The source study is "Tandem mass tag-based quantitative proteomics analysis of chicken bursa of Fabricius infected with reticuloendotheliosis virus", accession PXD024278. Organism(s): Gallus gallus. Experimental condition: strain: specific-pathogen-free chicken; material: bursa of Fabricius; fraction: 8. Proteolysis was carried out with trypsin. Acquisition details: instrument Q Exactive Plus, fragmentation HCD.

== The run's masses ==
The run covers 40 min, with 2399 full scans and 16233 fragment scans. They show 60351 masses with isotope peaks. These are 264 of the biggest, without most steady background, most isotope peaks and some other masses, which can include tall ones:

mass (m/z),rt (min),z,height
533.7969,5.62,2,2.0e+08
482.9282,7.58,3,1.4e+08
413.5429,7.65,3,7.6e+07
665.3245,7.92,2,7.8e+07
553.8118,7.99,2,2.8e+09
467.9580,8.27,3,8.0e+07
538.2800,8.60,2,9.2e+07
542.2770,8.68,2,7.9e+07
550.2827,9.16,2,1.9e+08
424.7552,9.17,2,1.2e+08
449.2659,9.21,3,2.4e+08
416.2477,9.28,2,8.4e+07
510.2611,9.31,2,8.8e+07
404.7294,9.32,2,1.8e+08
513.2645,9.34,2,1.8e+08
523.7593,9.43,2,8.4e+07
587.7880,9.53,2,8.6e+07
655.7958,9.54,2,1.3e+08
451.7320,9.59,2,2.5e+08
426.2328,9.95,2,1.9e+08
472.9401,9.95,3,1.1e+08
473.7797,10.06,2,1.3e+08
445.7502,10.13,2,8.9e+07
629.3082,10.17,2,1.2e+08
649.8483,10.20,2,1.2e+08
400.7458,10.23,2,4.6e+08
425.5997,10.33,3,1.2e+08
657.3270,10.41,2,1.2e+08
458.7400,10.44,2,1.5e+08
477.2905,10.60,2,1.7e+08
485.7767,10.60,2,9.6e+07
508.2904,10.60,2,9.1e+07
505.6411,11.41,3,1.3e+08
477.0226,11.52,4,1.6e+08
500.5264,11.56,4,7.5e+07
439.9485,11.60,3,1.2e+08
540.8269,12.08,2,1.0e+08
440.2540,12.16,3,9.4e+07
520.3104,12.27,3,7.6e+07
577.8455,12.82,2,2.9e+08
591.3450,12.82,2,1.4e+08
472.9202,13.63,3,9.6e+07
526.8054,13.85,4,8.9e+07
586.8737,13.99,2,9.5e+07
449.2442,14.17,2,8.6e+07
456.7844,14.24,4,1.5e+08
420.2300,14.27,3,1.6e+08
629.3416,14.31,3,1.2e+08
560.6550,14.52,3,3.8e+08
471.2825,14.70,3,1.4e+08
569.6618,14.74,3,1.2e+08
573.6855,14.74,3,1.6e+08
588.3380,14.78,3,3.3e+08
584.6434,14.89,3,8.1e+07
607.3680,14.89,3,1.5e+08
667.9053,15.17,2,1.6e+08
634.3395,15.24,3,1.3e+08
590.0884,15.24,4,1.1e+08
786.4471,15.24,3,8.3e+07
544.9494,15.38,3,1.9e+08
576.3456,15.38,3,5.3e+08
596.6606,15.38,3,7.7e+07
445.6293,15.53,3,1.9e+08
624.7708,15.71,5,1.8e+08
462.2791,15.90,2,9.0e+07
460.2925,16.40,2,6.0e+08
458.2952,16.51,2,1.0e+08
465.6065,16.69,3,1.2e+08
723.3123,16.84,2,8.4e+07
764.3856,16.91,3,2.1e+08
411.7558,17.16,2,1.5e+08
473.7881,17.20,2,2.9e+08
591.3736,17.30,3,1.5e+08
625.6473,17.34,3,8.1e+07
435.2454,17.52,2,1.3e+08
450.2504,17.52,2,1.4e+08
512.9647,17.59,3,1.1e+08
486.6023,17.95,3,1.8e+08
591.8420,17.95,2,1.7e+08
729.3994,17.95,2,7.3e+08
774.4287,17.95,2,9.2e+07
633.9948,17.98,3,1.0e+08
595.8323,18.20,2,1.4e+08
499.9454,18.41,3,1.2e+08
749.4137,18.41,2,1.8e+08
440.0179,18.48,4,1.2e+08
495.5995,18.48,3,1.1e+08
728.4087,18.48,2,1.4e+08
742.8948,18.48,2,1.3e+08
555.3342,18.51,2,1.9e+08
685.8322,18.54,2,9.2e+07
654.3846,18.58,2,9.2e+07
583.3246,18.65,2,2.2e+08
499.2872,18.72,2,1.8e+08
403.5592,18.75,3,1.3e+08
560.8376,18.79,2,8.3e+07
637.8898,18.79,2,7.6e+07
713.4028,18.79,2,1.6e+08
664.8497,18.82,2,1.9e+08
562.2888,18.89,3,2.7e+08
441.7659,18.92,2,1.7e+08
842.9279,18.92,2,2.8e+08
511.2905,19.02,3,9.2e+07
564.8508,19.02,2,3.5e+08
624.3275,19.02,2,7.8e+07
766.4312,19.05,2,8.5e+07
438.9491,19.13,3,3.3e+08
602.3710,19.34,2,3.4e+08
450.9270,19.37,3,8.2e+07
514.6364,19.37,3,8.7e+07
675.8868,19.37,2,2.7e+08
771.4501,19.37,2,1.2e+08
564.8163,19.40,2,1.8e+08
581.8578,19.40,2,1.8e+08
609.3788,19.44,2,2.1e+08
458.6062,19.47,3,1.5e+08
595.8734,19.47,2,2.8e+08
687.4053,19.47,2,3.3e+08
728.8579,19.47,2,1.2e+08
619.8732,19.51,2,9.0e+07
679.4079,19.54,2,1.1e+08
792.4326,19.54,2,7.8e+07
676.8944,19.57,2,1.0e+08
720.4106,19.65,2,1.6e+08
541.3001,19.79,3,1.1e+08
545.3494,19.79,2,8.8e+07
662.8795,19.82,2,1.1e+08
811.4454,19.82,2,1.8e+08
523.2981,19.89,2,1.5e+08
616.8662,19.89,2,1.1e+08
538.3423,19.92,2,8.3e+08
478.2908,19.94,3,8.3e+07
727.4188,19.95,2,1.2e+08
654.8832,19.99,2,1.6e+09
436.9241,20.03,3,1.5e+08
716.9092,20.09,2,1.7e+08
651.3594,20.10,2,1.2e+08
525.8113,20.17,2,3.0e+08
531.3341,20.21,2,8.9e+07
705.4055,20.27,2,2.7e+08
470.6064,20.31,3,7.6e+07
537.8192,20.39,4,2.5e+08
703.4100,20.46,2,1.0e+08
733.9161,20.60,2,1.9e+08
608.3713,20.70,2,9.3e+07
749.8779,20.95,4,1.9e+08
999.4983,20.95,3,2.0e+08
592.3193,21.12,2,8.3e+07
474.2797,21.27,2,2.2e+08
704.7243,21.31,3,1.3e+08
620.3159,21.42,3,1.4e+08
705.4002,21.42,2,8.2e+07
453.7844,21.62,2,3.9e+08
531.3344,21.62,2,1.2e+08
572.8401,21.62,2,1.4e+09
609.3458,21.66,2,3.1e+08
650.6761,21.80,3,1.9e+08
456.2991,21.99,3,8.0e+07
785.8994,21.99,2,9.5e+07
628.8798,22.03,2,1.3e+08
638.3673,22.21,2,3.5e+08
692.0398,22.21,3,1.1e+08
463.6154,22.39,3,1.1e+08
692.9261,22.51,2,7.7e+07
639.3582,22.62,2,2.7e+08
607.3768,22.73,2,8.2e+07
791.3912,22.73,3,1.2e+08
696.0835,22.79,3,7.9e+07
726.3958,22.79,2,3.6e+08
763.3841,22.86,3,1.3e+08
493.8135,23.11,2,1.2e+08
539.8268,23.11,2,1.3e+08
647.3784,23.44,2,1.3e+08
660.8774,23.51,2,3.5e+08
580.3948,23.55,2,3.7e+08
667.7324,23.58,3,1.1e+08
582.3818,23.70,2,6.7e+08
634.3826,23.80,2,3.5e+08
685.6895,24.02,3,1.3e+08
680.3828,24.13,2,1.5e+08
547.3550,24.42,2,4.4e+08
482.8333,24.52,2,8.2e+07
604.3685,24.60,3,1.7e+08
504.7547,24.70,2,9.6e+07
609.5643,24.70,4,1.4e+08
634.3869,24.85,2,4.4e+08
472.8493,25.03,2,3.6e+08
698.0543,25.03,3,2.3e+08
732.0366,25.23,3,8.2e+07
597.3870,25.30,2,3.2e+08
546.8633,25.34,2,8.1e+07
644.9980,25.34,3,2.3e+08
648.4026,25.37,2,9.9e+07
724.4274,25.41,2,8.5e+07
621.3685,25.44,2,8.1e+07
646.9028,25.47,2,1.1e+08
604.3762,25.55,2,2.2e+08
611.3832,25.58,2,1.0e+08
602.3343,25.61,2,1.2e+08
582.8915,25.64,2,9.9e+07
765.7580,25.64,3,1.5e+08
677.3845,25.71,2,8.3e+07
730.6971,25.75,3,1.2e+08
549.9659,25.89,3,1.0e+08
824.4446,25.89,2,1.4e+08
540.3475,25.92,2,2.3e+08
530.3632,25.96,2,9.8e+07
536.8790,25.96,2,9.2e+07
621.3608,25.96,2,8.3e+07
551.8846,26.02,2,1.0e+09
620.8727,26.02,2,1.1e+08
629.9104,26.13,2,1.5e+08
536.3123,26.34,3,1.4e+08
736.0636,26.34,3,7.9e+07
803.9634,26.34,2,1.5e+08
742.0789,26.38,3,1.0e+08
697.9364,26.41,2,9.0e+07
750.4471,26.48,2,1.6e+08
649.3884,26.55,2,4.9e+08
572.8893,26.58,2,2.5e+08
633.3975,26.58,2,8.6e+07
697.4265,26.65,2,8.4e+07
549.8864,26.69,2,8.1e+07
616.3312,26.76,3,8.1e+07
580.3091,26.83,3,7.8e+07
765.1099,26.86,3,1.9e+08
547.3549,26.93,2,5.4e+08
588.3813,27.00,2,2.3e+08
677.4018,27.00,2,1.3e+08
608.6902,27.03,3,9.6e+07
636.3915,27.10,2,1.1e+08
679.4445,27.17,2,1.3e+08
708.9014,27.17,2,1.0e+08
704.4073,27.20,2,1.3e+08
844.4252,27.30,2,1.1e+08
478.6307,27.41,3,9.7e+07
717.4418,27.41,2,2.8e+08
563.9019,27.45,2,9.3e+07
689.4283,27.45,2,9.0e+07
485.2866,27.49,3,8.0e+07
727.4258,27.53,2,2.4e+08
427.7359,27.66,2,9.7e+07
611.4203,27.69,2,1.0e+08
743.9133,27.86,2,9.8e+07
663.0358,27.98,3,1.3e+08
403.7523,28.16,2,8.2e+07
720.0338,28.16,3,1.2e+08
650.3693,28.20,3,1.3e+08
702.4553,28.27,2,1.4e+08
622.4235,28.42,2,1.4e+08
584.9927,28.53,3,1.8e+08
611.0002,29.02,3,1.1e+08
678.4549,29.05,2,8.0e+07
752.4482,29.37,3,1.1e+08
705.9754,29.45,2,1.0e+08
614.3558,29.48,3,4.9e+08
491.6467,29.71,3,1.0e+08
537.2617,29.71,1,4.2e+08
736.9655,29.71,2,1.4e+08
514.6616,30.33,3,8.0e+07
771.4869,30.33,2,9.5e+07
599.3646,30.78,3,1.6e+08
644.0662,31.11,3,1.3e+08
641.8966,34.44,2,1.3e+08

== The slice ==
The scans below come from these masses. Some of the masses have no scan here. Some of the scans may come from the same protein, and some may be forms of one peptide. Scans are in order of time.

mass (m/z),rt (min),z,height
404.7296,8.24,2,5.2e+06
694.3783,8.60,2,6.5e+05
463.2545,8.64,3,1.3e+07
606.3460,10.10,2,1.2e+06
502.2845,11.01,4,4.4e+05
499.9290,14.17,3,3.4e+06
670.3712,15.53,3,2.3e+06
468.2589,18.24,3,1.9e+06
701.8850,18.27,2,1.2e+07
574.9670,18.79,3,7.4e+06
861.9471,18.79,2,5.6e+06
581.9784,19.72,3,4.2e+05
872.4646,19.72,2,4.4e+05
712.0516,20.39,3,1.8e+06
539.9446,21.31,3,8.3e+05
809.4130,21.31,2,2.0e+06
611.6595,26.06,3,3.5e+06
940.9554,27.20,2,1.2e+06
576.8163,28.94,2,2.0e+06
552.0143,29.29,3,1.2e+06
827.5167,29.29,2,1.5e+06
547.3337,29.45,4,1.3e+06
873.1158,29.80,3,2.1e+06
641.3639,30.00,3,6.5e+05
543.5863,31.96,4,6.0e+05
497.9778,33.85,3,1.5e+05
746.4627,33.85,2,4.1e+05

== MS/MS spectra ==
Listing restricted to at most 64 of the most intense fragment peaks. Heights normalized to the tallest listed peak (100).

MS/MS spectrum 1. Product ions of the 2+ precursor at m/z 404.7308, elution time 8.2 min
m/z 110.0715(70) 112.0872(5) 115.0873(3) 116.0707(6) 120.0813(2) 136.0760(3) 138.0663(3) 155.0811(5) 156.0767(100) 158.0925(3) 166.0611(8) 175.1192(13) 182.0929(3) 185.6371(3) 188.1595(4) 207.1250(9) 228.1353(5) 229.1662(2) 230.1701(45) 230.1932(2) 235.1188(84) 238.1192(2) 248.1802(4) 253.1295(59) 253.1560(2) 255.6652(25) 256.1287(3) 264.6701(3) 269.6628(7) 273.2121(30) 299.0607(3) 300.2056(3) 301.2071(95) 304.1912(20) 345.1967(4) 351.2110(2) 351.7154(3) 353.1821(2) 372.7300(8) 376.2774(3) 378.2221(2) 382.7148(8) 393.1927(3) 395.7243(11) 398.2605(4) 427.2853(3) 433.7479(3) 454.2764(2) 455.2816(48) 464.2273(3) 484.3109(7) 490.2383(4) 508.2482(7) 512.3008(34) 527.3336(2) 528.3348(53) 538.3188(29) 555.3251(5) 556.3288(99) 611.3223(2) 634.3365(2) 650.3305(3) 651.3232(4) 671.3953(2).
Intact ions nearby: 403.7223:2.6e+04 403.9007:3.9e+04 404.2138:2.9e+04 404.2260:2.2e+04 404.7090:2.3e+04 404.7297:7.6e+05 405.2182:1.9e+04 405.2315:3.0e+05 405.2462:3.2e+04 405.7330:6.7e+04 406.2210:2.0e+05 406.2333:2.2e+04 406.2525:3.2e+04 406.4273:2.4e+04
Identified fragments: none made
Interpretation: no peptide assigned

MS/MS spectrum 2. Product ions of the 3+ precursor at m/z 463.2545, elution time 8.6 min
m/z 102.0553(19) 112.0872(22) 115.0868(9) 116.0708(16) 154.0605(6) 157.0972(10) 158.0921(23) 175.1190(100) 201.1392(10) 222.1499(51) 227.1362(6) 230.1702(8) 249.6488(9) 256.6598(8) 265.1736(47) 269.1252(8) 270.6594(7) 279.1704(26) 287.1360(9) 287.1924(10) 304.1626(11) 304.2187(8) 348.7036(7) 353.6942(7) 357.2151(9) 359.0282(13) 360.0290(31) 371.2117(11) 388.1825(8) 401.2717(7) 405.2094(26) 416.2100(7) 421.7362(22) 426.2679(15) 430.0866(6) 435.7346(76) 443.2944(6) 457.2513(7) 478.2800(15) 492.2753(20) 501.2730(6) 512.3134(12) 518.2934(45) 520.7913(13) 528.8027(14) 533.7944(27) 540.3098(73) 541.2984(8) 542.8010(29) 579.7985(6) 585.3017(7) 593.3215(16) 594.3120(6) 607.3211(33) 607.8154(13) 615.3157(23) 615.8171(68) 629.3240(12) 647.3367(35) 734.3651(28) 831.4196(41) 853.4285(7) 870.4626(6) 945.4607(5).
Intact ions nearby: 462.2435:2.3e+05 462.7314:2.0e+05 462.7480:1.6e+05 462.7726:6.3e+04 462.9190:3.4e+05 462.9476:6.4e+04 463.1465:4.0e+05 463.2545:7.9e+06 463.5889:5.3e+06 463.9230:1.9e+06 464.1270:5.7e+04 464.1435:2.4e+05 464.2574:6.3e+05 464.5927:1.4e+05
Identified fragments:
ion	m/z
y1 +R	175.12
y2 +E	304.16
y3 +T	405.21
y4 +L	518.29
y5 +E	647.34
y6 +S	734.37
y7 +P	831.42
y7++	416.21
y8 +N	945.46
b1 +(+229.16)-G	287.19
b2 +R	443.29
b2++	222.15
b3++ +N	279.17
b5++ +PS	371.21
b6 +E	870.46
b6++	435.73
b7++ +L	492.28
b8++ +T	542.80
b9++ +E	607.32
y1-NH3	158.09
y2-NH3	287.14
y3-NH3	388.18
y4-NH3	501.27
y5-H2O	629.32
b2-NH3	426.27
b3-NH3	540.31
b3-NH3++	270.66
b6-NH3	853.43
b8-H2O++	533.79
precursor-H2O+++	457.25
Imm-E	102.06
Imm-R-NH3	112.09
intact tag	230.17
Interpretation: (+229.16)-GRNPSELTER - 0.99
Source protein: Capping protein regulator and myosin 1 linker 2 (RLTPR, A0A8V0ZPC8)

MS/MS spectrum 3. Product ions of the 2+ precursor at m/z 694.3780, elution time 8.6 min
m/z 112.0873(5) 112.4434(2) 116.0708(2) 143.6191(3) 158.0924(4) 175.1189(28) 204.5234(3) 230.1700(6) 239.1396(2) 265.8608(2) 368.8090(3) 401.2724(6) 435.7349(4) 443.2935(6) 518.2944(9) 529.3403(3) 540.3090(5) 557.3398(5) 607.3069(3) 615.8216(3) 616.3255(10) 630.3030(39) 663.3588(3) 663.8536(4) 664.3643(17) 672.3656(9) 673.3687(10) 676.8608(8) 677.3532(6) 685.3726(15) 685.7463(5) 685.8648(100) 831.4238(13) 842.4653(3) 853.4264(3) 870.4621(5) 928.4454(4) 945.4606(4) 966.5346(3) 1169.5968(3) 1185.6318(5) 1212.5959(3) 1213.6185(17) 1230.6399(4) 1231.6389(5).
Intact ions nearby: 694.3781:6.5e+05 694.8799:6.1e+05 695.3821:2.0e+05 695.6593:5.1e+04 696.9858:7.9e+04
The same neutral mass as scan 2, in a different charge state and at about the same time. Recurring here: scan 2's b2, b6, b6++, y1, y4, y7 and y8.
Identified fragments:
ion	m/z
y1 +R	175.12
y4 +LTE	518.29
y7 +PSE	831.42
y8 +N	945.46
b2 +(+229.16)-GR	443.29
b3 +N	557.34
b6 +PSE	870.46
b6++	435.73
y1-NH3	158.09
y5-NH3	630.30
y8-NH3	928.45
b3-NH3	540.31
b6-NH3	853.43
b7-NH3	966.53
a3	529.34
a6	842.47
precursor-H2O++	685.37
precursor-NH3++	685.86
Imm-R-NH3	112.09
intact tag	230.17
Interpretation: (+229.16)-GRNPSELTER - 0.90
Source protein: Capping protein regulator and myosin 1 linker 2 (RLTPR, A0A8V0ZPC8)

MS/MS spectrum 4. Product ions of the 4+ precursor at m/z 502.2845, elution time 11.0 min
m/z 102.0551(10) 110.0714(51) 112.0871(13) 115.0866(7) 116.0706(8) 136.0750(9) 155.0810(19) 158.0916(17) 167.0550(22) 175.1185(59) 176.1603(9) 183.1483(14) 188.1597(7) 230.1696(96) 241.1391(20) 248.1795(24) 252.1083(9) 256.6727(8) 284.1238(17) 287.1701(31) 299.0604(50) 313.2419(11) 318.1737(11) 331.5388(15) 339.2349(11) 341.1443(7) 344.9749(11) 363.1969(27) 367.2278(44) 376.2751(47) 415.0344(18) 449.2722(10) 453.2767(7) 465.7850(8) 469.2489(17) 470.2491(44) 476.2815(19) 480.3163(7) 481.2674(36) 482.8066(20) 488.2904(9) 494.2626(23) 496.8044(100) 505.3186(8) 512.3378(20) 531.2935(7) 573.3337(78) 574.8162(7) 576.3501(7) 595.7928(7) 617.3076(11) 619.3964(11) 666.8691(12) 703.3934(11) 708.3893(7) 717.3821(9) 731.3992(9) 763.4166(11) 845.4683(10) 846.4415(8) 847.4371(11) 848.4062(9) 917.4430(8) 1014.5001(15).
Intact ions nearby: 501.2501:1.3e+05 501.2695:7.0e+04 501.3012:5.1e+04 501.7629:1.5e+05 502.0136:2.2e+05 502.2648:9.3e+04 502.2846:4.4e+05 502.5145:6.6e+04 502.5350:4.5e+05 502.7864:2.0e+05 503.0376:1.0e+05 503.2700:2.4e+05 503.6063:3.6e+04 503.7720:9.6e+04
Identified fragments:
ion	m/z
y1 +R	175.12
y3 +TS	363.20
y4 +L	476.28
y5 +P	573.33
y5++	287.17
y7 +GT	731.40
b1 +(+229.16)-H	367.23
b2 +N	481.27
b2++	241.14
b4++ +PG	318.17
b5++ +K(+229.16)	496.80
b5+++	331.54
b9++	666.87
y1-NH3	158.09
b5-NH3++	488.29
b10-H2O++	708.39
a1	339.23
a2	453.28
int PG	155.08
int PGE	284.12
int PGEG	341.14
int PGK(+229.16)	512.34
Imm-E	102.06
Imm-H	110.07
Imm-R-NH3	112.09
intact tag	230.17
Interpretation: (+229.16)-HNPGK(+229.16)PGEGTPLTSR - 0.99
Source protein: Zinc finger CCCH-type containing 7B (A0A8V0YJ04)

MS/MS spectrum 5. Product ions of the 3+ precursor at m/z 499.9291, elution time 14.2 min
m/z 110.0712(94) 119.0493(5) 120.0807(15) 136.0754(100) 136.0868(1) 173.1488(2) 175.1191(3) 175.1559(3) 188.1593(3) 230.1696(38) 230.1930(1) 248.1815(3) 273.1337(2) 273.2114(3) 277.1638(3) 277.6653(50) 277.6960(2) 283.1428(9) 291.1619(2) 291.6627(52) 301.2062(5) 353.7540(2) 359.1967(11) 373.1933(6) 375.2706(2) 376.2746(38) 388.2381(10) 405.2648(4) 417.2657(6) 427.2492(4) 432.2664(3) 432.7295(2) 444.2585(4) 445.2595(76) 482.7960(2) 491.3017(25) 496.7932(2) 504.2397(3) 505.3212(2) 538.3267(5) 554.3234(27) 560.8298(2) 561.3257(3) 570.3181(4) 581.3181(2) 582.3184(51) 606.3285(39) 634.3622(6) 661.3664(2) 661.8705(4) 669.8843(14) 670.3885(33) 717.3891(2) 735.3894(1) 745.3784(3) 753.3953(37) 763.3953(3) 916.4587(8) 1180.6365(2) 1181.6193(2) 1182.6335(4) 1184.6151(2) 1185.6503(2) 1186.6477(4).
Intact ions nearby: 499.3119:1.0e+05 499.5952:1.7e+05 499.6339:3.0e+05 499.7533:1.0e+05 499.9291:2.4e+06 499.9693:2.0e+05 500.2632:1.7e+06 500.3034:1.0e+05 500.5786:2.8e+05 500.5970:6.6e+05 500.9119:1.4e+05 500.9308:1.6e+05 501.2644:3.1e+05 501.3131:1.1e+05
Identified fragments:
ion	m/z
y1 +K(+229.16)	376.27
y2 +D	491.30
y3 +D	606.33
y4 +F	753.40
y5 +Y	916.46
b1 +(+229.16)-A	301.21
b2 +S	388.24
b3 +G	445.26
b4 +H	582.32
b4++	291.66
b5 +Y	745.38
b5++	373.19
b7++ +FD	504.24
y4-H2O	735.39
b3-H2O	427.25
a1	273.21
a3	417.27
a4	554.32
a5	717.39
Imm-H	110.07
Imm-F	120.08
Imm-Y	136.08
intact tag	230.17
Interpretation: (+229.16)-ASGHYFDDK(+229.16) - 0.99
Source protein: Pre-mRNA cleavage complex 2 protein Pcf11 (PCF11, A0A8V0Y3A9)

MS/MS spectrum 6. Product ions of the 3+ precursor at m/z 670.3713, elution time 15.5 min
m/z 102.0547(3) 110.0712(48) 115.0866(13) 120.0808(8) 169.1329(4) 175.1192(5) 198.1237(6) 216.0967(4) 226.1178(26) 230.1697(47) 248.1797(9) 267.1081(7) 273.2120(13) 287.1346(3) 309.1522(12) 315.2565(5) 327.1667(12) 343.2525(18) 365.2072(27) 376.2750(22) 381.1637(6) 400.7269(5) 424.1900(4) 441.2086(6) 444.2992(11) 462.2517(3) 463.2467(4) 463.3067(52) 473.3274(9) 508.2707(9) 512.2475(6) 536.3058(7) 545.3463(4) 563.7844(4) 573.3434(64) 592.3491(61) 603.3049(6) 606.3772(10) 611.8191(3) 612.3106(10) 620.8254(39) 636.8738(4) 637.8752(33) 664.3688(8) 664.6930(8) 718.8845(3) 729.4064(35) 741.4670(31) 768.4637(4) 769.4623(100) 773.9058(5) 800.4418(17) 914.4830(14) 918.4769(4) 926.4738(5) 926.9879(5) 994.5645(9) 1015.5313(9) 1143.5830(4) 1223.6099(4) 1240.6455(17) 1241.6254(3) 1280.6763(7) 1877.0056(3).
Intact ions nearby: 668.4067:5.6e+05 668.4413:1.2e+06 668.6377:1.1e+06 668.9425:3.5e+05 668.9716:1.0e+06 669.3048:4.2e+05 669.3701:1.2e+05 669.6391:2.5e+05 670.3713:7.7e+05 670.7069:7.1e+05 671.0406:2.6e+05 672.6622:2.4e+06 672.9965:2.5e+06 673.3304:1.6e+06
Identified fragments:
ion	m/z
y1 +K(+229.16)	376.28
y2 +S	463.31
y3 +E	592.35
y4 +H	729.41
y4++	365.21
y5 +A	800.44
y5++	400.73
y6 +N	914.48
y7 +T	1015.53
y7++	508.27
y8 +Q	1143.58
y9 +P	1240.65
y9++	620.83
y11++ +PV	718.88
b1 +(+229.16)-L	343.25
b2 +T	444.30
b3 +E	573.34
b5 +PV	769.46
b7 +PQ	994.56
b12++	773.91
y8-NH3++	563.78
y9-NH3	1223.61
y9-H2O++	611.82
y9-NH3++	612.31
a1	315.26
a3	545.35
a5	741.47
precursor-H2O+++	664.37
precursor-NH3+++	664.69
int PQ-CO	198.12
int TN	216.10
int PQ	226.12
int HE	267.11
int TNA	287.13
int PQT-H2O	309.15
int PQT	327.17
int TNAH	424.19
int PQTN	441.21
int PQTNA	512.25
Imm-E	102.05
Imm-H	110.07
intact tag	230.17
Interpretation: (+229.16)-LTEPVPQTNAHESK(+229.16) - 0.99
Source protein: 1-phosphatidylinositol 4,5-bisphosphate phosphodiesterase gamma (PLCG1, A0A8V0ZHR0)

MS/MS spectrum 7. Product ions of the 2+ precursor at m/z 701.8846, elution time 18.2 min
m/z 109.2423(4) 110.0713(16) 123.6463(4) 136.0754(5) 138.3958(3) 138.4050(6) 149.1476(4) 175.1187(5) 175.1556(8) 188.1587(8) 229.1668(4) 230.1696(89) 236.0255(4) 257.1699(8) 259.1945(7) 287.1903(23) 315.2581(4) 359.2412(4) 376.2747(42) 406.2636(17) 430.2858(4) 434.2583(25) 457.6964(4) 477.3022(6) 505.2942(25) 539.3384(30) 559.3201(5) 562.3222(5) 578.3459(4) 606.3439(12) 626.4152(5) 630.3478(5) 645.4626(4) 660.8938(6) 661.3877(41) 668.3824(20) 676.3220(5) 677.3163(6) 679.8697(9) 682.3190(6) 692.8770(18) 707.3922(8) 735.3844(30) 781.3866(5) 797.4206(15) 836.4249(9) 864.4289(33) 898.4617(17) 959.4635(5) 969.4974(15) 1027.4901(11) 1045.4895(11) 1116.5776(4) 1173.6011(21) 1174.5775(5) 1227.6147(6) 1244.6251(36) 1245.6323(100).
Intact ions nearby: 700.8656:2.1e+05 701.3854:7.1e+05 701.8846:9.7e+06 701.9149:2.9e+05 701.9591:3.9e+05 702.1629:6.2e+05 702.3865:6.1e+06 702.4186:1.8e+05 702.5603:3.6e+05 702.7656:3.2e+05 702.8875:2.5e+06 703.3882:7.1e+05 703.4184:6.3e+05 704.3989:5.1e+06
Identified fragments:
ion	m/z
y1 +K(+229.16)	376.27
y2 +Y	539.34
y3 +E	668.38
y4 +E	797.42
y5 +T	898.46
y6 +A	969.50
y7 +F	1116.58
b1 +(+229.16)-G	287.19
b2 +F	434.26
b3 +A	505.29
b4 +T	606.34
b5 +E	735.38
b6 +E	864.43
b7 +Y	1027.49
a1	259.19
a2	406.26
a3	477.30
a4	578.35
a5	707.39
precursor-H2O++	692.88
Imm-Y	136.08
intact tag	230.17
Interpretation: (+229.16)-GFATEEYK(+229.16) - 0.99
Source protein: Capping protein regulator and myosin 1 linker 2 (RLTPR, A0A8V0ZPC8)

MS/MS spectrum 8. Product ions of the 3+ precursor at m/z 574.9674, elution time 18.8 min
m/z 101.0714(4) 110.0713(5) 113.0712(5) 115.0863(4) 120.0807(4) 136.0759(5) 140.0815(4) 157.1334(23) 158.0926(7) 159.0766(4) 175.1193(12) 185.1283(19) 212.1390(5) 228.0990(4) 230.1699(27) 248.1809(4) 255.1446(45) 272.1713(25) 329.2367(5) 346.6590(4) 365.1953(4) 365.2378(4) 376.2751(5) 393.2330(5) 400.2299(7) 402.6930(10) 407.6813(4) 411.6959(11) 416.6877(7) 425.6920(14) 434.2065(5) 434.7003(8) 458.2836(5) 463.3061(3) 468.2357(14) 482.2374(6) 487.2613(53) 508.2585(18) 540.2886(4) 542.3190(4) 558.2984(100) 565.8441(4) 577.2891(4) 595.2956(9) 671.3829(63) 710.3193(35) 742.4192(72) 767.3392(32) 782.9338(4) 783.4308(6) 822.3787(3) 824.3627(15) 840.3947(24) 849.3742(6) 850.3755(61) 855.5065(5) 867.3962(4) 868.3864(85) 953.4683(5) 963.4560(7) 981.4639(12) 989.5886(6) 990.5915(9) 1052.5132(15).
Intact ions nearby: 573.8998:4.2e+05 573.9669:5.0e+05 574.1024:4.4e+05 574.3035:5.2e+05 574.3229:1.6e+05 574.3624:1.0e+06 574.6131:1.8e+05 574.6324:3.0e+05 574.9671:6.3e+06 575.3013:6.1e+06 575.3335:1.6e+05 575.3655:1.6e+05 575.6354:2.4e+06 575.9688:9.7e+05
Identified fragments:
ion	m/z
y1 +R	175.12
y2 +P	272.17
y3 +Q	400.23
y4 +S	487.26
y5 +A	558.30
y6 +I	671.38
y7 +A	742.42
y8 +I	855.51
b1 +(+229.16)-Y	393.23
b2 +N(+0.98)	508.26
b3 +S	595.30
b4 +D	710.32
b5 +G	767.34
b6 +T	868.39
b7 +I	981.46
b8 +A	1052.51
y1-NH3	158.09
y2-NH3	255.14
y5-H2O	540.29
b6-H2O	850.38
b7-H2O	963.46
a1	365.24
a6	840.39
int IA-CO	157.13
int GT	159.08
int IA	185.13
Imm-Q	101.07
Imm-Y	136.08
intact tag	230.17
Interpretation: (+229.16)-YN(+0.98)SDGTIAIASQPR - 0.99
Source protein: Succinyl-CoA:3-ketoacid-coenzyme A transferase (OXCT1, Q5F3M8)

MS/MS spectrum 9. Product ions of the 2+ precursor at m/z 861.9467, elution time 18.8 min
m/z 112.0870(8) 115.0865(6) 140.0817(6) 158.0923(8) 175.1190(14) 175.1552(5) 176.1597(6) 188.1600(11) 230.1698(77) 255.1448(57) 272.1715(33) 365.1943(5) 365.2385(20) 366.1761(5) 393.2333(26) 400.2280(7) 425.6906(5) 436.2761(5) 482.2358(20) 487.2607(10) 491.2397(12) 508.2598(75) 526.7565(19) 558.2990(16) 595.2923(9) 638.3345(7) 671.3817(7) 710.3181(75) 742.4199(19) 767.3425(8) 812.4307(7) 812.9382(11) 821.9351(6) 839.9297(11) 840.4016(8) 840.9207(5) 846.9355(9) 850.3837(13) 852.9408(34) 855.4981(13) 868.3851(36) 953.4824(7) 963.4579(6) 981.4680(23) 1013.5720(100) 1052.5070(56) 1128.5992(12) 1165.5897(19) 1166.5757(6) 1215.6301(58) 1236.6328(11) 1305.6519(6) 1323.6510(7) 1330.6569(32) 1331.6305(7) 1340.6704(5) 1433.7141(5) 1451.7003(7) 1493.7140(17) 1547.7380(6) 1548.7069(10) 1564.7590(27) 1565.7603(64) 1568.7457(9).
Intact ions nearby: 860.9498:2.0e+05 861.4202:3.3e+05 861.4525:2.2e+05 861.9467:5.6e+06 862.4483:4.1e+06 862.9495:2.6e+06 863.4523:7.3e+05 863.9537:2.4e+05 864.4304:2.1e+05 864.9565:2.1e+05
Same neutral mass as scan 8, at another charge and at about the same time. The peaks in common include that scan's y1, y2, y3, y4, y5, y6, y7 and y8.
Identified fragments:
ion	m/z
y1 +R	175.12
y2 +P	272.17
y3 +Q	400.23
y4 +S	487.26
y5 +A	558.30
y6 +I	671.38
y7 +A	742.42
y8 +I	855.50
y10 +GT	1013.57
y11 +D	1128.60
y12 +S	1215.63
y13 +N(+0.98)	1330.66
b1 +(+229.16)-Y	393.23
b2 +N(+0.98)	508.26
b3 +S	595.29
b4 +D	710.32
b5 +G	767.34
b6 +T	868.39
b7 +I	981.47
b8 +A	1052.51
b9 +I	1165.59
b10 +A	1236.63
b11 +S	1323.65
y1-NH3	158.09
y2-NH3	255.14
b6-H2O	850.38
b7-H2O	963.46
b11-H2O	1305.65
b12-H2O	1433.71
a1	365.24
a7	953.48
precursor-H2O++	852.94
Imm-R-NH3	112.09
intact tag	230.17
Interpretation: (+229.16)-YN(+0.98)SDGTIAIASQPR - 0.99
Source protein: Succinyl-CoA:3-ketoacid-coenzyme A transferase (OXCT1, Q5F3M8)

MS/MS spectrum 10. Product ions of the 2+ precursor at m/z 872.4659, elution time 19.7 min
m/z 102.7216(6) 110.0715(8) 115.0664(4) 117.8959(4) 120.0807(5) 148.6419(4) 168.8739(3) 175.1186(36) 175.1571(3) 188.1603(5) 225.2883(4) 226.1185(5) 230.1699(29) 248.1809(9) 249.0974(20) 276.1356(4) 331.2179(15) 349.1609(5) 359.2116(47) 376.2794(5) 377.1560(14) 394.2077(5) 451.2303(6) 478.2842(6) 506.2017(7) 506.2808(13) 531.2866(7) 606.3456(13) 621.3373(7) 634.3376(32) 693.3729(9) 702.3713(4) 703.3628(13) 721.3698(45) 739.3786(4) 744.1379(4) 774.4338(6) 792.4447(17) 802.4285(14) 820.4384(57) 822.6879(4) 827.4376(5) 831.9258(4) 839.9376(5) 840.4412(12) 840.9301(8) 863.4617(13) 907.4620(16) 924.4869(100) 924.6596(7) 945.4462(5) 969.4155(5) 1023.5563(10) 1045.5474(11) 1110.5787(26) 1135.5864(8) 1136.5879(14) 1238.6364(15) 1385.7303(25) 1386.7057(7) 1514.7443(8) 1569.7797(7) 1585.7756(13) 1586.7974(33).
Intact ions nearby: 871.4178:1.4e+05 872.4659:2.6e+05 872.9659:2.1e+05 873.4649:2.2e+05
Identified fragments:
ion	m/z
y1 +R	175.12
y5	531.29
y9	827.44
y10 +P	924.49
y11 +V	1023.56
y12 +S	1110.58
y13 +Q	1238.64
b1 +(+229.16)-E	359.21
b2 +F	506.28
b3 +Q	634.34
b4 +S	721.37
b5 +V	820.44
b8 +PAG	1045.55
y10-NH3	907.46
b4-H2O	703.36
b5-H2O	802.43
a1	331.22
a2	478.28
a3	606.35
a4	693.37
a5	792.44
precursor-H2O++	863.46
int PAG	226.12
int FQ	276.14
int PAGPA	394.21
int PAGPAG	451.23
Imm-F	120.08
intact tag	230.17
Interpretation: (+229.16)-EFQSVPAGPAGAVER - 0.99
Source protein: Pre-mRNA cleavage complex 2 protein Pcf11 (PCF11, A0A8V0Y3A9)

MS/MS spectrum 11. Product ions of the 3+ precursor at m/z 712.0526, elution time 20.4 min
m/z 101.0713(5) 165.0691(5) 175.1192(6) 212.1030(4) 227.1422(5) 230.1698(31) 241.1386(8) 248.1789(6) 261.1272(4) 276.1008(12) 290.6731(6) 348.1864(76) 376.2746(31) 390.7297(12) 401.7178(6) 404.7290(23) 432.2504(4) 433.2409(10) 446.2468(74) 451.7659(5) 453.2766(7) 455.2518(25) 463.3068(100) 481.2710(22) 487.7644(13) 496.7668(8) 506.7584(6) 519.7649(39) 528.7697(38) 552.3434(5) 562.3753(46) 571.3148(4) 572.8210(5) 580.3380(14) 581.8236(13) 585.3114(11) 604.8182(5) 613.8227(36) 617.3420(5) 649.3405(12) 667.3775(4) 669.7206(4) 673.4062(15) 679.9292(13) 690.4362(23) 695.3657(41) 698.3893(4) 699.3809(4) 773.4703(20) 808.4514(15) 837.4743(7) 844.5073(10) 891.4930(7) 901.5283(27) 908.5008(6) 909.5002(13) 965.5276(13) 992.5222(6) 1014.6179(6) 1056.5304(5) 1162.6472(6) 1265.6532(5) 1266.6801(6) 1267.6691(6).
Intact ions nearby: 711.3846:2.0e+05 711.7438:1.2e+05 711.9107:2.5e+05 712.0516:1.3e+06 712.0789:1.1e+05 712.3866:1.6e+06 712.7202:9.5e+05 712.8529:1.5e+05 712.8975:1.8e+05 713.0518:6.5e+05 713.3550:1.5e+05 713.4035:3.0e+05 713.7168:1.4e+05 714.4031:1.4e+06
Identified fragments:
ion	m/z
y1 +K(+229.16)	376.27
y2 +S	463.31
y3 +V	562.38
y4 +Q	690.44
y5 +M(+15.99)	837.47
y6 +A	908.50
y7 +G	965.53
b3 +(+229.16)-GGH	481.27
b3++	241.14
b4 +V	580.34
b4++	290.67
b5 +D	695.37
b5++	348.19
b6 +L	808.45
b6++	404.73
b7 +T	909.50
b7++	455.25
b8 +M(+15.99)	1056.53
b8++	528.77
b9++ +L	585.31
b10++ +G	613.82
b11++ +A	649.34
y4-NH3	673.41
y5-CH4SO	773.47
y6-CH4SO	844.51
y7-CH4SO	901.53
y8-CH4SO	1014.62
b7-H2O	891.49
b7-H2O++	446.25
b8-H2O++	519.76
b10-H2O++	604.82
a3	453.28
a4	552.34
int M(+15.99)L	261.13
int M(+15.99)Q	276.10
Imm-Q	101.07
intact tag	230.17
Interpretation: (+229.16)-GGHVDLTM(+15.99)LGAM(+15.99)QVSK(+229.16) - 0.99
Source protein: Succinyl-CoA:3-ketoacid-coenzyme A transferase (OXCT1, Q5F3M8)

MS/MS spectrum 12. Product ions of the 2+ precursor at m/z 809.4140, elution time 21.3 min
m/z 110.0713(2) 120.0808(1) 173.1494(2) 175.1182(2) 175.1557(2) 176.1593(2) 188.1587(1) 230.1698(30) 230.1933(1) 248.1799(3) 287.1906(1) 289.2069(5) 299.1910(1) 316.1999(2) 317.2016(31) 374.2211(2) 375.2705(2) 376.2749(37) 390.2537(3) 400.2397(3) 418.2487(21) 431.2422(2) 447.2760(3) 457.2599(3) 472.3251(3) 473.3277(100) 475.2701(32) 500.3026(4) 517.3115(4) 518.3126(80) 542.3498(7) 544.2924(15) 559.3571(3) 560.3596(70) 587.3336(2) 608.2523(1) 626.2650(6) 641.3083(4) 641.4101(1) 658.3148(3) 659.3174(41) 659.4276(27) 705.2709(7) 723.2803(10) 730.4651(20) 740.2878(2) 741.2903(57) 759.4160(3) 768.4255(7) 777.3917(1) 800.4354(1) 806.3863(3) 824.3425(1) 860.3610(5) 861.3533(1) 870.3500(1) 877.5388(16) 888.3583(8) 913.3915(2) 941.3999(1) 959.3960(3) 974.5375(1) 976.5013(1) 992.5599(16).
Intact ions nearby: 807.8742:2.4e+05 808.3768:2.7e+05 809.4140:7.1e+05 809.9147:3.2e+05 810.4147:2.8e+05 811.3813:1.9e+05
Identified fragments:
ion	m/z
y1 +K(+229.16)	376.27
y2 +P	473.33
y3 +S	560.36
y4 +V	659.43
y5 +A	730.47
y6 +F	877.54
y7 +D	992.56
b1 +(+229.16)-S	317.20
b2 +T	418.25
b3 +G	475.27
b4 +C(+47.98)	626.27
b5 +D	741.29
b6 +F	888.36
b7 +A	959.40
y3-H2O	542.35
b2-H2O	400.24
b3-H2O	457.26
b4-H2O	608.25
b5-H2O	723.28
b6-H2O	870.35
a1	289.21
a2	390.25
a3	447.28
a6	860.36
Imm-F	120.08
intact tag	230.17
Interpretation: (+229.16)-STGC(+47.98)DFAVSPK(+229.16) - 0.90
Source protein: Succinyl-CoA:3-ketoacid-coenzyme A transferase (OXCT1, Q5F3M8)

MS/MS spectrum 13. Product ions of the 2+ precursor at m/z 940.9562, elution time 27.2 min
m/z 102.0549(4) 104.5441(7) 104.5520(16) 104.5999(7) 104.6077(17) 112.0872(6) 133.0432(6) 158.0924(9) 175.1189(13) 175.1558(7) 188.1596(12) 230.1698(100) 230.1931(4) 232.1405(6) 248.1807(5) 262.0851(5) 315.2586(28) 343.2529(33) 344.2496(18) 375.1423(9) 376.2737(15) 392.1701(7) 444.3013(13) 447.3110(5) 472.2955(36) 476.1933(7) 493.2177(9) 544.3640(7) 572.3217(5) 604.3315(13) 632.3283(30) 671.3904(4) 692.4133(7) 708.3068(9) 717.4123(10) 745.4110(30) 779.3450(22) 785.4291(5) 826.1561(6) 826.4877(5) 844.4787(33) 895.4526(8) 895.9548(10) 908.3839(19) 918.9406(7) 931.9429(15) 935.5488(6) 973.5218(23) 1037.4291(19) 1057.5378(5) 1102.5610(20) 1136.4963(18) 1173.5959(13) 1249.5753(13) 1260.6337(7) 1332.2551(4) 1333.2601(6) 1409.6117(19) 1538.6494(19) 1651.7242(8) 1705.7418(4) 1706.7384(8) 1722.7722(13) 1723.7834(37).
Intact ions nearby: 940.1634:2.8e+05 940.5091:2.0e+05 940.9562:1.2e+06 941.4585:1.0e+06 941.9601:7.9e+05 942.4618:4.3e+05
Identified fragments:
ion	m/z
y1 +R	175.12
y2 +G	232.14
y3 +C(+57.02)	392.17
y4 +T	493.22
y6 +SQ	708.31
y7 +A	779.35
y8 +E	908.38
y9 +E	1037.43
y10 +V	1136.50
y11 +L	1249.58
y12 +C(+57.02)	1409.61
y13 +E	1538.65
b1 +(+229.16)-L	343.25
b2 +E	472.30
b3 +C(+57.02)	632.33
b4 +L	745.41
b5 +V	844.48
b6 +E	973.52
b7 +E	1102.56
b8 +A	1173.60
b9 +S	1260.63
y1-NH3	158.09
y3-NH3	375.14
y4-NH3	476.19
a1	315.26
a2	444.30
a3	604.33
a4	717.41
precursor-H2O++	931.94
int TC(+57.02)	262.09
Imm-E	102.05
Imm-R-NH3	112.09
Imm-C(cam)	133.04
intact tag	230.17
Interpretation: (+229.16)-LEC(+57.02)LVEEASQTC(+57.02)GR - 0.99
Source protein: Capping protein regulator and myosin 1 linker 2 (RLTPR, A0A8V0ZPC8)

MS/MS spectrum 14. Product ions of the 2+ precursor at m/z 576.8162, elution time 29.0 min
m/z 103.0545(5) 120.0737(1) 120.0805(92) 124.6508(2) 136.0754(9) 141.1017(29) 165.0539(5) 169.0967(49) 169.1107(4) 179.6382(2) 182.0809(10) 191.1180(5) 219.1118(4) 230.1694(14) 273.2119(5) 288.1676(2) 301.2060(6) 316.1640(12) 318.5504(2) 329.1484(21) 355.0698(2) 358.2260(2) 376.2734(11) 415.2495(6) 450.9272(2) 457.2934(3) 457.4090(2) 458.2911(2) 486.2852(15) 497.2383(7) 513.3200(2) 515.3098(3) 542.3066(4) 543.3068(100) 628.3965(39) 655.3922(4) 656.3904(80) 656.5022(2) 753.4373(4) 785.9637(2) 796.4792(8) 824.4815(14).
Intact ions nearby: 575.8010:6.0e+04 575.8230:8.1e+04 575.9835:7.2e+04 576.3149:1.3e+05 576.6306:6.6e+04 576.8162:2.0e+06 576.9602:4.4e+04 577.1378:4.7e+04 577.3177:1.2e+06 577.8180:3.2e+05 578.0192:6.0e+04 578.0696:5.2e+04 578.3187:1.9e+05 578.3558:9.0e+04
Identified fragments:
ion	m/z
y1 +Y	182.08
y2 +F	329.15
y4 +PA	497.24
b1 +(+229.16)-A	301.21
b2 +G	358.23
b3 +G	415.25
b4 +A	486.29
b5 +G	543.31
b6 +I	656.39
b7 +P	753.44
b8 +A	824.48
a1	273.21
a4	458.29
a5	515.31
a6	628.40
a8	796.48
int PA-CO	141.10
int PA	169.10
int AF-CO	191.12
int AF	219.11
int PAF	316.16
Imm-F	120.08
Imm-Y	136.08
intact tag	230.17
Interpretation: (+229.16)-AGGAGIPAFY - 0.99
Source protein: Succinyl-CoA:3-ketoacid-coenzyme A transferase (OXCT1, Q5F3M8)

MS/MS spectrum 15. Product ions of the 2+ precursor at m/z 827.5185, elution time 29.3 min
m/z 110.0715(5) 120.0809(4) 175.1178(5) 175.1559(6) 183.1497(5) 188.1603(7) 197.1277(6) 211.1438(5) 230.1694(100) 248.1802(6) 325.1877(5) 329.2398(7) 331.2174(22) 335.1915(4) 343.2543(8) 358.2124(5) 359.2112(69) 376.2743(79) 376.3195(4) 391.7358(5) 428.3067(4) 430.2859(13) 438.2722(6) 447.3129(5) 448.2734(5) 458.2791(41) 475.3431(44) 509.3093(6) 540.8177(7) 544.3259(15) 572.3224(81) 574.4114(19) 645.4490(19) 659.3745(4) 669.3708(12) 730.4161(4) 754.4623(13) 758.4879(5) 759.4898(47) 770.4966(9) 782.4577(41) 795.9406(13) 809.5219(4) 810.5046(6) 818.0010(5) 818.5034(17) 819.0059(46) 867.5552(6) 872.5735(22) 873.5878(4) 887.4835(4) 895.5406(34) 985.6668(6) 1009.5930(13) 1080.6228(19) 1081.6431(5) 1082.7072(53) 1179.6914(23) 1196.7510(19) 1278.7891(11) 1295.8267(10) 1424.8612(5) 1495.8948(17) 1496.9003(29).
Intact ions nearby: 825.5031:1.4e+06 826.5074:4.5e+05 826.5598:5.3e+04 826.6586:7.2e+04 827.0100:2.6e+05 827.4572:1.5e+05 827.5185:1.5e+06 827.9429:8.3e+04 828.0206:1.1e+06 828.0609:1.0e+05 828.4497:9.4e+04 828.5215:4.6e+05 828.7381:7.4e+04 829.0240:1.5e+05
Identified fragments:
ion	m/z
y1 +K(+229.16)	376.27
y2 +V	475.34
y3 +V	574.41
y4 +A	645.45
y5 +N	759.49
y6 +I	872.57
y7 +L	985.67
y8 +P	1082.71
y9 +N	1196.75
y10 +V	1295.83
b1 +(+229.16)-E	359.21
b2 +V	458.28
b3 +N	572.32
b4 +P	669.37
b5 +L	782.46
b6 +I	895.54
b7 +N	1009.59
b8 +A	1080.62
b9 +V	1179.69
y10-NH3	1278.79
a1	331.22
a2	430.29
a3	544.33
a5	754.46
precursor-H2O++	818.50
precursor-NH3++	819.01
int PL-CO	183.15
int PL	211.14
int NPL	325.19
int NPLI	438.27
int PLINA	509.31
intact tag	230.17
Interpretation: (+229.16)-EVNPLINAVVK(+229.16) - 0.99
Source protein: Fatty acid amide hydrolase 2 (FAAH2, A0A8V0YXV3)

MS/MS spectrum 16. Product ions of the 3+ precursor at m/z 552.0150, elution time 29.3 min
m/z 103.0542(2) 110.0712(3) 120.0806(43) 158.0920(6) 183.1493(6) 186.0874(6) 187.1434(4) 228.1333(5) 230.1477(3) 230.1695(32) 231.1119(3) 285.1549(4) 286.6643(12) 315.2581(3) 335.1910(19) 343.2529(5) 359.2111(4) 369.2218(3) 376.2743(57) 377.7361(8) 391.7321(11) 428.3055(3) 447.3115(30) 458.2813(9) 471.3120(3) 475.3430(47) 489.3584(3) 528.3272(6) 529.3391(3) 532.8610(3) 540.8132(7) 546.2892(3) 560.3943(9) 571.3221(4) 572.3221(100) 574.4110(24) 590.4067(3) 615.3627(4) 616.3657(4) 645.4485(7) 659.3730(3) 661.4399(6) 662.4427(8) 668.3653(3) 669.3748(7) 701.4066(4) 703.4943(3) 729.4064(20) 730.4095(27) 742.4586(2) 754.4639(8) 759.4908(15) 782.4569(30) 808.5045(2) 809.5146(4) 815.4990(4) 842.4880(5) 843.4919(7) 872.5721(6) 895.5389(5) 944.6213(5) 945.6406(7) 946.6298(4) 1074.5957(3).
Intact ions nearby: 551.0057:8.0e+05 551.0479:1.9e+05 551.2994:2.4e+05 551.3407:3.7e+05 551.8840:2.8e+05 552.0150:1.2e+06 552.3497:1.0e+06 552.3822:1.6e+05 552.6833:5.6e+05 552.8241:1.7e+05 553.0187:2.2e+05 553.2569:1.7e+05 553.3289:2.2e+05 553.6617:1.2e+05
Same neutral mass as scan 15, at another charge and at about the same time. Shared peaks include that scan's b5, b6, y1, y2, y3, y4, y5 and y6.
Identified fragments:
ion	m/z
y1 +K(+229.16)	376.27
y2 +V	475.34
y3 +V	574.41
y4 +A	645.45
y5 +N	759.49
y6 +I	872.57
b1 +(+229.16)-E	359.21
b2 +V	458.28
b3 +N	572.32
b4 +P	669.37
b5 +L	782.46
b6 +I	895.54
y5-NH3	742.46
a5	754.46
int NA-CO	158.09
int NA	186.09
int IN	228.13
int NAV	285.15
intact tag	230.17
Interpretation: (+229.16)-EVNPLINAVVK(+229.16) - 0.99
Source protein: Fatty acid amide hydrolase 2 (FAAH2, A0A8V0YXV3)
Probably mixed in: (+229.16)-LQGSNIFTIAK(+229.16), 3+, precursor 550.67. Ions: y2 447.31, b2 471.31, y3 560.39, b4 615.36, y4 661.44, b5 729.41, y5 808.50, b6 842.49

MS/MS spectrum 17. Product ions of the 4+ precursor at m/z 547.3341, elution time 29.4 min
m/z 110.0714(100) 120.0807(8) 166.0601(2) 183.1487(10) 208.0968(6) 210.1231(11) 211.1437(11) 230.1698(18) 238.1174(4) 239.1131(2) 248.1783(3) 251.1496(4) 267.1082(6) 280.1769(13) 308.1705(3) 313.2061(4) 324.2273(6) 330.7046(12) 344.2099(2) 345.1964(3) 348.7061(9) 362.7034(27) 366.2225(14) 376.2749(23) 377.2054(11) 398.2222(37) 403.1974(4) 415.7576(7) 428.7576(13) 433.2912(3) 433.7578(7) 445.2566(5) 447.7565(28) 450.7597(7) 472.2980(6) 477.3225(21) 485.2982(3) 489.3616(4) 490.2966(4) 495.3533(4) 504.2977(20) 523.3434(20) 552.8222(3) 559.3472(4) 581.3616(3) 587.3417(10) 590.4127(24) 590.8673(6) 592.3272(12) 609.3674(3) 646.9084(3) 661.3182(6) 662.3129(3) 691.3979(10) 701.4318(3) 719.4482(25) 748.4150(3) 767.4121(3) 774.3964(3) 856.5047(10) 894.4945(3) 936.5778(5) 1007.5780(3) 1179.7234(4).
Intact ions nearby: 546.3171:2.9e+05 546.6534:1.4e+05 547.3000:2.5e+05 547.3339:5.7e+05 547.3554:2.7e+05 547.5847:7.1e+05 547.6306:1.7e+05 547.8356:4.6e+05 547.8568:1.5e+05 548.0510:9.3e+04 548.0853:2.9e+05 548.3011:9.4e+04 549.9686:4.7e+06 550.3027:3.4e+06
Identified fragments:
ion	m/z
y1 +K(+229.16)	376.27
y2 +T	477.32
y4 +EL	719.45
y5 +H	856.50
y5++	428.76
y6++ +L	485.30
y8 +PL	1179.72
y9++ +I	646.91
b1 +(+229.16)-M(+15.99)	377.21
b3 +PI	587.34
b4++ +H	362.70
b5++ +A	398.22
b6++ +V	447.76
b7++ +I	504.30
b8++ +P	552.82
b9++ +L	609.37
y4-H2O	701.43
y8-H2O++	581.36
b3-CH4SO	523.34
a3	559.35
int PI-CO	183.15
int PI	211.14
int HE-CO	239.11
int IH	251.15
int HE	267.11
int HAV	308.17
int IPL	324.23
Imm-H	110.07
intact tag	230.17
Interpretation: (+229.16)-M(+15.99)PIHAVIPLLHELTK(+229.16) - 0.99
Source protein: Small-subunit processome Utp12 domain-containing protein (RCJMB04_2a19, Q5ZMH2)

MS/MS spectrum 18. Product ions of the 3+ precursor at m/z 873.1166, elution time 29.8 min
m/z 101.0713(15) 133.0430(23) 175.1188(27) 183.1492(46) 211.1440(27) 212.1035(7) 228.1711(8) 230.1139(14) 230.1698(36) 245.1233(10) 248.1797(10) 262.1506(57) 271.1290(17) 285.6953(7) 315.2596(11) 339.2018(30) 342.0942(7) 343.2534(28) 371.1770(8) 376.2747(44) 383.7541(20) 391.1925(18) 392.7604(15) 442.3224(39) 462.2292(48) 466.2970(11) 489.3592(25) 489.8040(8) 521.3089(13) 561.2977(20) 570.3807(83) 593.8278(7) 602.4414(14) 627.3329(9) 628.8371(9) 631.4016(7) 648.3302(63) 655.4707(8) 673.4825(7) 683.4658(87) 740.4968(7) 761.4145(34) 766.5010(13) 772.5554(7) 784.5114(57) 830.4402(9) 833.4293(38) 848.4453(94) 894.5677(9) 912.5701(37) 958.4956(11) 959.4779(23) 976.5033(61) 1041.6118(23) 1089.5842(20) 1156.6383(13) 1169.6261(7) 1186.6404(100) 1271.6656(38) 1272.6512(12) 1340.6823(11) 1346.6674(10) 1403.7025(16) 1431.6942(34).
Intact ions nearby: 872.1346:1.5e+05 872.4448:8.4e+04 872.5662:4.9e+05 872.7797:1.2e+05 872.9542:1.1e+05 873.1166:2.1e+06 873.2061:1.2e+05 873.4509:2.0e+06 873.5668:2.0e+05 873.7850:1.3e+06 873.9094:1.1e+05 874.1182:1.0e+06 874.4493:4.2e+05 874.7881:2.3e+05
Identified fragments:
ion	m/z
y1 +R	175.12
y2 +S	262.15
y3 +E	391.19
y4 +A	462.23
y5 +V	561.30
y6 +S	648.33
y7 +L	761.41
y8 +S	848.45
y9 +Q	976.50
y10 +L	1089.58
y11 +P	1186.64
y11++	593.83
y12 +C(+57.02)	1346.67
b1 +(+229.16)-I	343.25
b2 +V	442.32
b3 +Q	570.38
b4 +L	683.47
b5 +T	784.51
b6 +Q	912.57
b7 +E	1041.61
b8 +D	1156.64
b9 +D	1271.67
b10 +C(+57.02)	1431.69
y2-NH3	245.12
y8-H2O	830.44
y9-H2O	958.50
y9-NH3	959.48
b5-H2O	766.50
b6-H2O	894.57
a1	315.26
a4	655.47
a10	1403.70
int PL-CO	183.15
int PL	211.14
int TQ-H2O	212.10
int TQ	230.11
int PLQ	339.20
int C(+57.02)PL	371.18
Imm-Q	101.07
Imm-C(cam)	133.04
intact tag	230.17
Interpretation: (+229.16)-IVQLTQEDDC(+57.02)PLQSLSVAESR - 0.99
Source protein: Capping protein regulator and myosin 1 linker 2 (RLTPR, A0A8V0ZPC8)

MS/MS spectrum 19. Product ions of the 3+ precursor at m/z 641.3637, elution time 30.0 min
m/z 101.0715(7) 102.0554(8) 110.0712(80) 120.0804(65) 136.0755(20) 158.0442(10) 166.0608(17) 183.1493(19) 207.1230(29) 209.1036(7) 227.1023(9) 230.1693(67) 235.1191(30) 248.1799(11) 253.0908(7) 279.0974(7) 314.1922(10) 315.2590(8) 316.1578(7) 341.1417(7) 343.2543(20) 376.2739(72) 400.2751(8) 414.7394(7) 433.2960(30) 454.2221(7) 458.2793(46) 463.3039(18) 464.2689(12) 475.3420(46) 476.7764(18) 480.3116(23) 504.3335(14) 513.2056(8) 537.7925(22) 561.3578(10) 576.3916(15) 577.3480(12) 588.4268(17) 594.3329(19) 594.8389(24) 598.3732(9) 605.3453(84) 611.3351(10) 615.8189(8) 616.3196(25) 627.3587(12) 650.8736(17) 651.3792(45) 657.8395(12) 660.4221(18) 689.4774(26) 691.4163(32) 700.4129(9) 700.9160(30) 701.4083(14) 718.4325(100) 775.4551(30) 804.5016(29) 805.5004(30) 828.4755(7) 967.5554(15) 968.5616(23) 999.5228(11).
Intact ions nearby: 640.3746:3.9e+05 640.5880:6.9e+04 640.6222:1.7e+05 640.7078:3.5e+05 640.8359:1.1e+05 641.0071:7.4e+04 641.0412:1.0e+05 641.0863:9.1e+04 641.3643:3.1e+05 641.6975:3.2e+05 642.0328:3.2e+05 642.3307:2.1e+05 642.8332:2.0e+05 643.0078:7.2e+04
Identified fragments:
ion	m/z
y1 +K(+229.16)	376.27
y2 +S	463.30
y3 +I	576.39
y4 +D	691.42
y5 +H	828.48
y5++	414.74
b2 +(+229.16)-VA	400.28
b4 +LF	660.42
b5 +D	775.46
Imm-H	110.07
Imm-F	120.08
intact tag	230.17
Interpretation: (+229.16)-VALFDFTAHDISK(+229.16) - 0.95
Source protein: Pericentrin (PCNT, A0A8V0YQC6)

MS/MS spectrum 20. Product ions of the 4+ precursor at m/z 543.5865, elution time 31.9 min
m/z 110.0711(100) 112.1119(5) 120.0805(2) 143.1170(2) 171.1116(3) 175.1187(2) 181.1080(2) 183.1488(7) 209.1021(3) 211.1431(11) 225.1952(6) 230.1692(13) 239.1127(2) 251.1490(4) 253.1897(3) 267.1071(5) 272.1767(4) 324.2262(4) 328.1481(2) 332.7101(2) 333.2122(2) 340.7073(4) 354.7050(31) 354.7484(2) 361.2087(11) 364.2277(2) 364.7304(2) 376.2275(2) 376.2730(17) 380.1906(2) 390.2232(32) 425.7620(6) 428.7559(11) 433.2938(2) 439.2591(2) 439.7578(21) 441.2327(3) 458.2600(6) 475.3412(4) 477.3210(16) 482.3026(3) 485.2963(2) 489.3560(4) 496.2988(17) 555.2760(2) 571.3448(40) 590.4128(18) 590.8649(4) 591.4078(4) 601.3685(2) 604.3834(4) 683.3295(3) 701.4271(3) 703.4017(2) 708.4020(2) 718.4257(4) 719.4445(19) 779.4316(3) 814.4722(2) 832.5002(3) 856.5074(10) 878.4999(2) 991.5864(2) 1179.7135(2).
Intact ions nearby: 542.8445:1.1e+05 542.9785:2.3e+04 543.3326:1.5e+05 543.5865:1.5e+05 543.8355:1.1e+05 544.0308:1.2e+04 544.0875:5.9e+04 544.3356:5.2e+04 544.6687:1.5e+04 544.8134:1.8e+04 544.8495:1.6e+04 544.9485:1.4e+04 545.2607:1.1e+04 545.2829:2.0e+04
Identified fragments:
ion	m/z
y1 +K(+229.16)	376.27
y2 +T	477.32
y4 +EL	719.44
y5 +H	856.51
y5++	428.76
y6++ +L	485.30
y8 +PL	1179.71
b1 +(+229.16)-M	361.21
b2 +P	458.26
b3 +I	571.34
b4 +H	708.40
b4++	354.71
b5 +A	779.43
b5++	390.22
b6 +V	878.50
b6++	439.76
b7 +I	991.59
b7++	496.30
b9++ +PL	601.37
y4-H2O	701.43
a1	333.21
int AV-CO	143.12
int AV	171.11
int HA-CO	181.11
int PI-CO	183.15
int HA	209.10
int PI	211.14
int HE-CO	239.11
int IH	251.15
int HE	267.11
int IPL	324.23
int LHE	380.19
Imm-H	110.07
intact tag	230.17
Interpretation: (+229.16)-MPIHAVIPLLHELTK(+229.16) selected as M+1 - 0.99
Source protein: Small-subunit processome Utp12 domain-containing protein (RCJMB04_2a19, Q5ZMH2)

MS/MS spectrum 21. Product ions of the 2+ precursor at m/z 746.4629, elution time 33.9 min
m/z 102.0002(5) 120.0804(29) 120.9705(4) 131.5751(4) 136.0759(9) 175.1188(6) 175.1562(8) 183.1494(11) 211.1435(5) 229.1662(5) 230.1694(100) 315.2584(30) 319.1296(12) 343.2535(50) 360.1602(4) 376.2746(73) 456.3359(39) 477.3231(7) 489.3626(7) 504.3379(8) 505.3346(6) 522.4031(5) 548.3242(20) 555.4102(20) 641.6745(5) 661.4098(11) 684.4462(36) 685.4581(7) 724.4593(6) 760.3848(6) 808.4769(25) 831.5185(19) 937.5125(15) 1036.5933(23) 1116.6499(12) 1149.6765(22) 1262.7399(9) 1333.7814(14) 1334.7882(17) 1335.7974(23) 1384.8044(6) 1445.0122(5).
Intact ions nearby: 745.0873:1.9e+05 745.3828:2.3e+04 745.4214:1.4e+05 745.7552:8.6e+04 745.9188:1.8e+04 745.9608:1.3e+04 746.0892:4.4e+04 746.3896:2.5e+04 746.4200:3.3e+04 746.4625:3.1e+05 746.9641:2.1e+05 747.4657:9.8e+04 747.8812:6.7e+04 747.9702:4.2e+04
Identified fragments:
ion	m/z
y1 +K(+229.16)	376.27
y3 +GD	548.32
y4 +L	661.41
y5 +F	808.48
y6 +E	937.51
y7 +V	1036.59
y8 +I	1149.68
b1 +(+229.16)-I	343.25
b2 +I	456.34
b3 +V	555.41
b4 +E	684.45
b5 +F	831.52
b8 +LGD	1116.65
a1	315.26
Imm-F	120.08
intact tag	230.17
Interpretation: (+229.16)-IIVEFLGDK(+229.16) - 0.99
Source protein: Galectin (LGALS2, A0A8V0YUQ3)

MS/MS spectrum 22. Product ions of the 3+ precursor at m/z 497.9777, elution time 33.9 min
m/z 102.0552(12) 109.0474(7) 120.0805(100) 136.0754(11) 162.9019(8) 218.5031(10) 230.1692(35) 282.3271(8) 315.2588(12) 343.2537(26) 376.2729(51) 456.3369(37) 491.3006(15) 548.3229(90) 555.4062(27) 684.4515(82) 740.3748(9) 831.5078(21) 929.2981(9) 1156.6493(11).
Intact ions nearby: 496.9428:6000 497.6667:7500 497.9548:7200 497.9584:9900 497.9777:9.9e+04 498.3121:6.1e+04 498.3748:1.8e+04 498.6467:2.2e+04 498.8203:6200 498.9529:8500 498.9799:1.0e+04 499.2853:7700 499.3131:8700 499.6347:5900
Same neutral mass as scan 21, at another charge and at about the same time. Shared peaks include scan 21's b1, b2, b3, b4, b5, y1 and y3.
Identified fragments:
ion	m/z
y1 +K(+229.16)	376.27
y2 +D	491.30
y3 +G	548.32
b1 +(+229.16)-I	343.25
b2 +I	456.34
b3 +V	555.41
b4 +E	684.45
b5 +F	831.51
a1	315.26
Imm-E	102.06
Imm-F	120.08
intact tag	230.17
Interpretation: (+229.16)-IIVEFLGDK(+229.16) - 0.99
Source protein: Galectin (LGALS2, A0A8V0YUQ3)

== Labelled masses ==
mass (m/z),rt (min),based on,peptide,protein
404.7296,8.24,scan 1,no label,-
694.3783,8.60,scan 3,(+229.16)-GRNPSELTER,RLTPR
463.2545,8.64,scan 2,(+229.16)-GRNPSELTER,RLTPR
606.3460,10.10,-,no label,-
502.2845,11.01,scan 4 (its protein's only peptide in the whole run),(+229.16)-HNPGK(+229.16)PGEGTPLTSR,Zinc finger CCCH-type containing 7B (A0A8V0YJ04) (rests on one peptide)
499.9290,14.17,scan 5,(+229.16)-ASGHYFDDK(+229.16),PCF11
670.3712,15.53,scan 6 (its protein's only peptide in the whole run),(+229.16)-LTEPVPQTNAHESK(+229.16),PLCG1 (rests on one peptide)
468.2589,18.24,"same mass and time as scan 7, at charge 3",(+229.16)-GFATEEYK(+229.16),RLTPR
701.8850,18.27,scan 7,(+229.16)-GFATEEYK(+229.16),RLTPR
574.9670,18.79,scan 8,(+229.16)-YN(+0.98)SDGTIAIASQPR,OXCT1
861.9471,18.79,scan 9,(+229.16)-YN(+0.98)SDGTIAIASQPR,OXCT1
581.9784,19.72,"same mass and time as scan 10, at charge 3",(+229.16)-EFQSVPAGPAGAVER,PCF11
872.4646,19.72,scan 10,(+229.16)-EFQSVPAGPAGAVER,PCF11
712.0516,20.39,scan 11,(+229.16)-GGHVDLTM(+15.99)LGAM(+15.99)QVSK(+229.16),OXCT1
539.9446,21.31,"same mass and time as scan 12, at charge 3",(+229.16)-STGC(+47.98)DFAVSPK(+229.16),OXCT1
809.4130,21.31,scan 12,(+229.16)-STGC(+47.98)DFAVSPK(+229.16),OXCT1
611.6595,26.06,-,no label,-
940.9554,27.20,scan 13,(+229.16)-LEC(+57.02)LVEEASQTC(+57.02)GR,RLTPR
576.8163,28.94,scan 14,(+229.16)-AGGAGIPAFY,OXCT1
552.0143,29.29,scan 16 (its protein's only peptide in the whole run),(+229.16)-EVNPLINAVVK(+229.16),FAAH2 (rests on one peptide)
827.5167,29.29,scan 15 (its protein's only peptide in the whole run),(+229.16)-EVNPLINAVVK(+229.16),FAAH2 (rests on one peptide)
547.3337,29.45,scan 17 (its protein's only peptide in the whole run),(+229.16)-M(+15.99)PIHAVIPLLHELTK(+229.16),Small-subunit processome Utp12 domain-containing protein (Q5ZMH2) (rests on one peptide)
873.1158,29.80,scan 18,(+229.16)-IVQLTQEDDC(+57.02)PLQSLSVAESR,RLTPR
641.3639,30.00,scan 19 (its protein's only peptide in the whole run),(+229.16)-VALFDFTAHDISK(+229.16),PCNT (rests on one peptide)
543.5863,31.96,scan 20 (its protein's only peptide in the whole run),(+229.16)-MPIHAVIPLLHELTK(+229.16) selected as M+1,Small-subunit processome Utp12 domain-containing protein (Q5ZMH2) (rests on one peptide)
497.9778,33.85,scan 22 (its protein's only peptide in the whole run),(+229.16)-IIVEFLGDK(+229.16),LGALS2 (rests on one peptide)
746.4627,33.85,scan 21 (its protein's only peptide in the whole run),(+229.16)-IIVEFLGDK(+229.16),LGALS2 (rests on one peptide)

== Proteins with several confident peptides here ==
- Scans 2, 3, 7, 13 and 18: 4 peptides of Capping protein regulator and myosin 1 linker 2 (RLTPR, A0A8V0ZPC8). These scans cover residues 535-555, 753-766 and 882-899 of its 1435 residues.
- Scans 5 and 10: 2 peptides of Pre-mRNA cleavage complex 2 protein Pcf11 (PCF11, A0A8V0Y3A9). These scans cover residues 1333-1341 and 1565-1579 of its 1690 residues.
- Scans 8, 9, 11, 12 and 14: 4 peptides of Succinyl-CoA:3-ketoacid-coenzyme A transferase (OXCT1, Q5F3M8). These scans cover residues 147-156, 174-187, 390-405 and 500-510 of its 517 residues.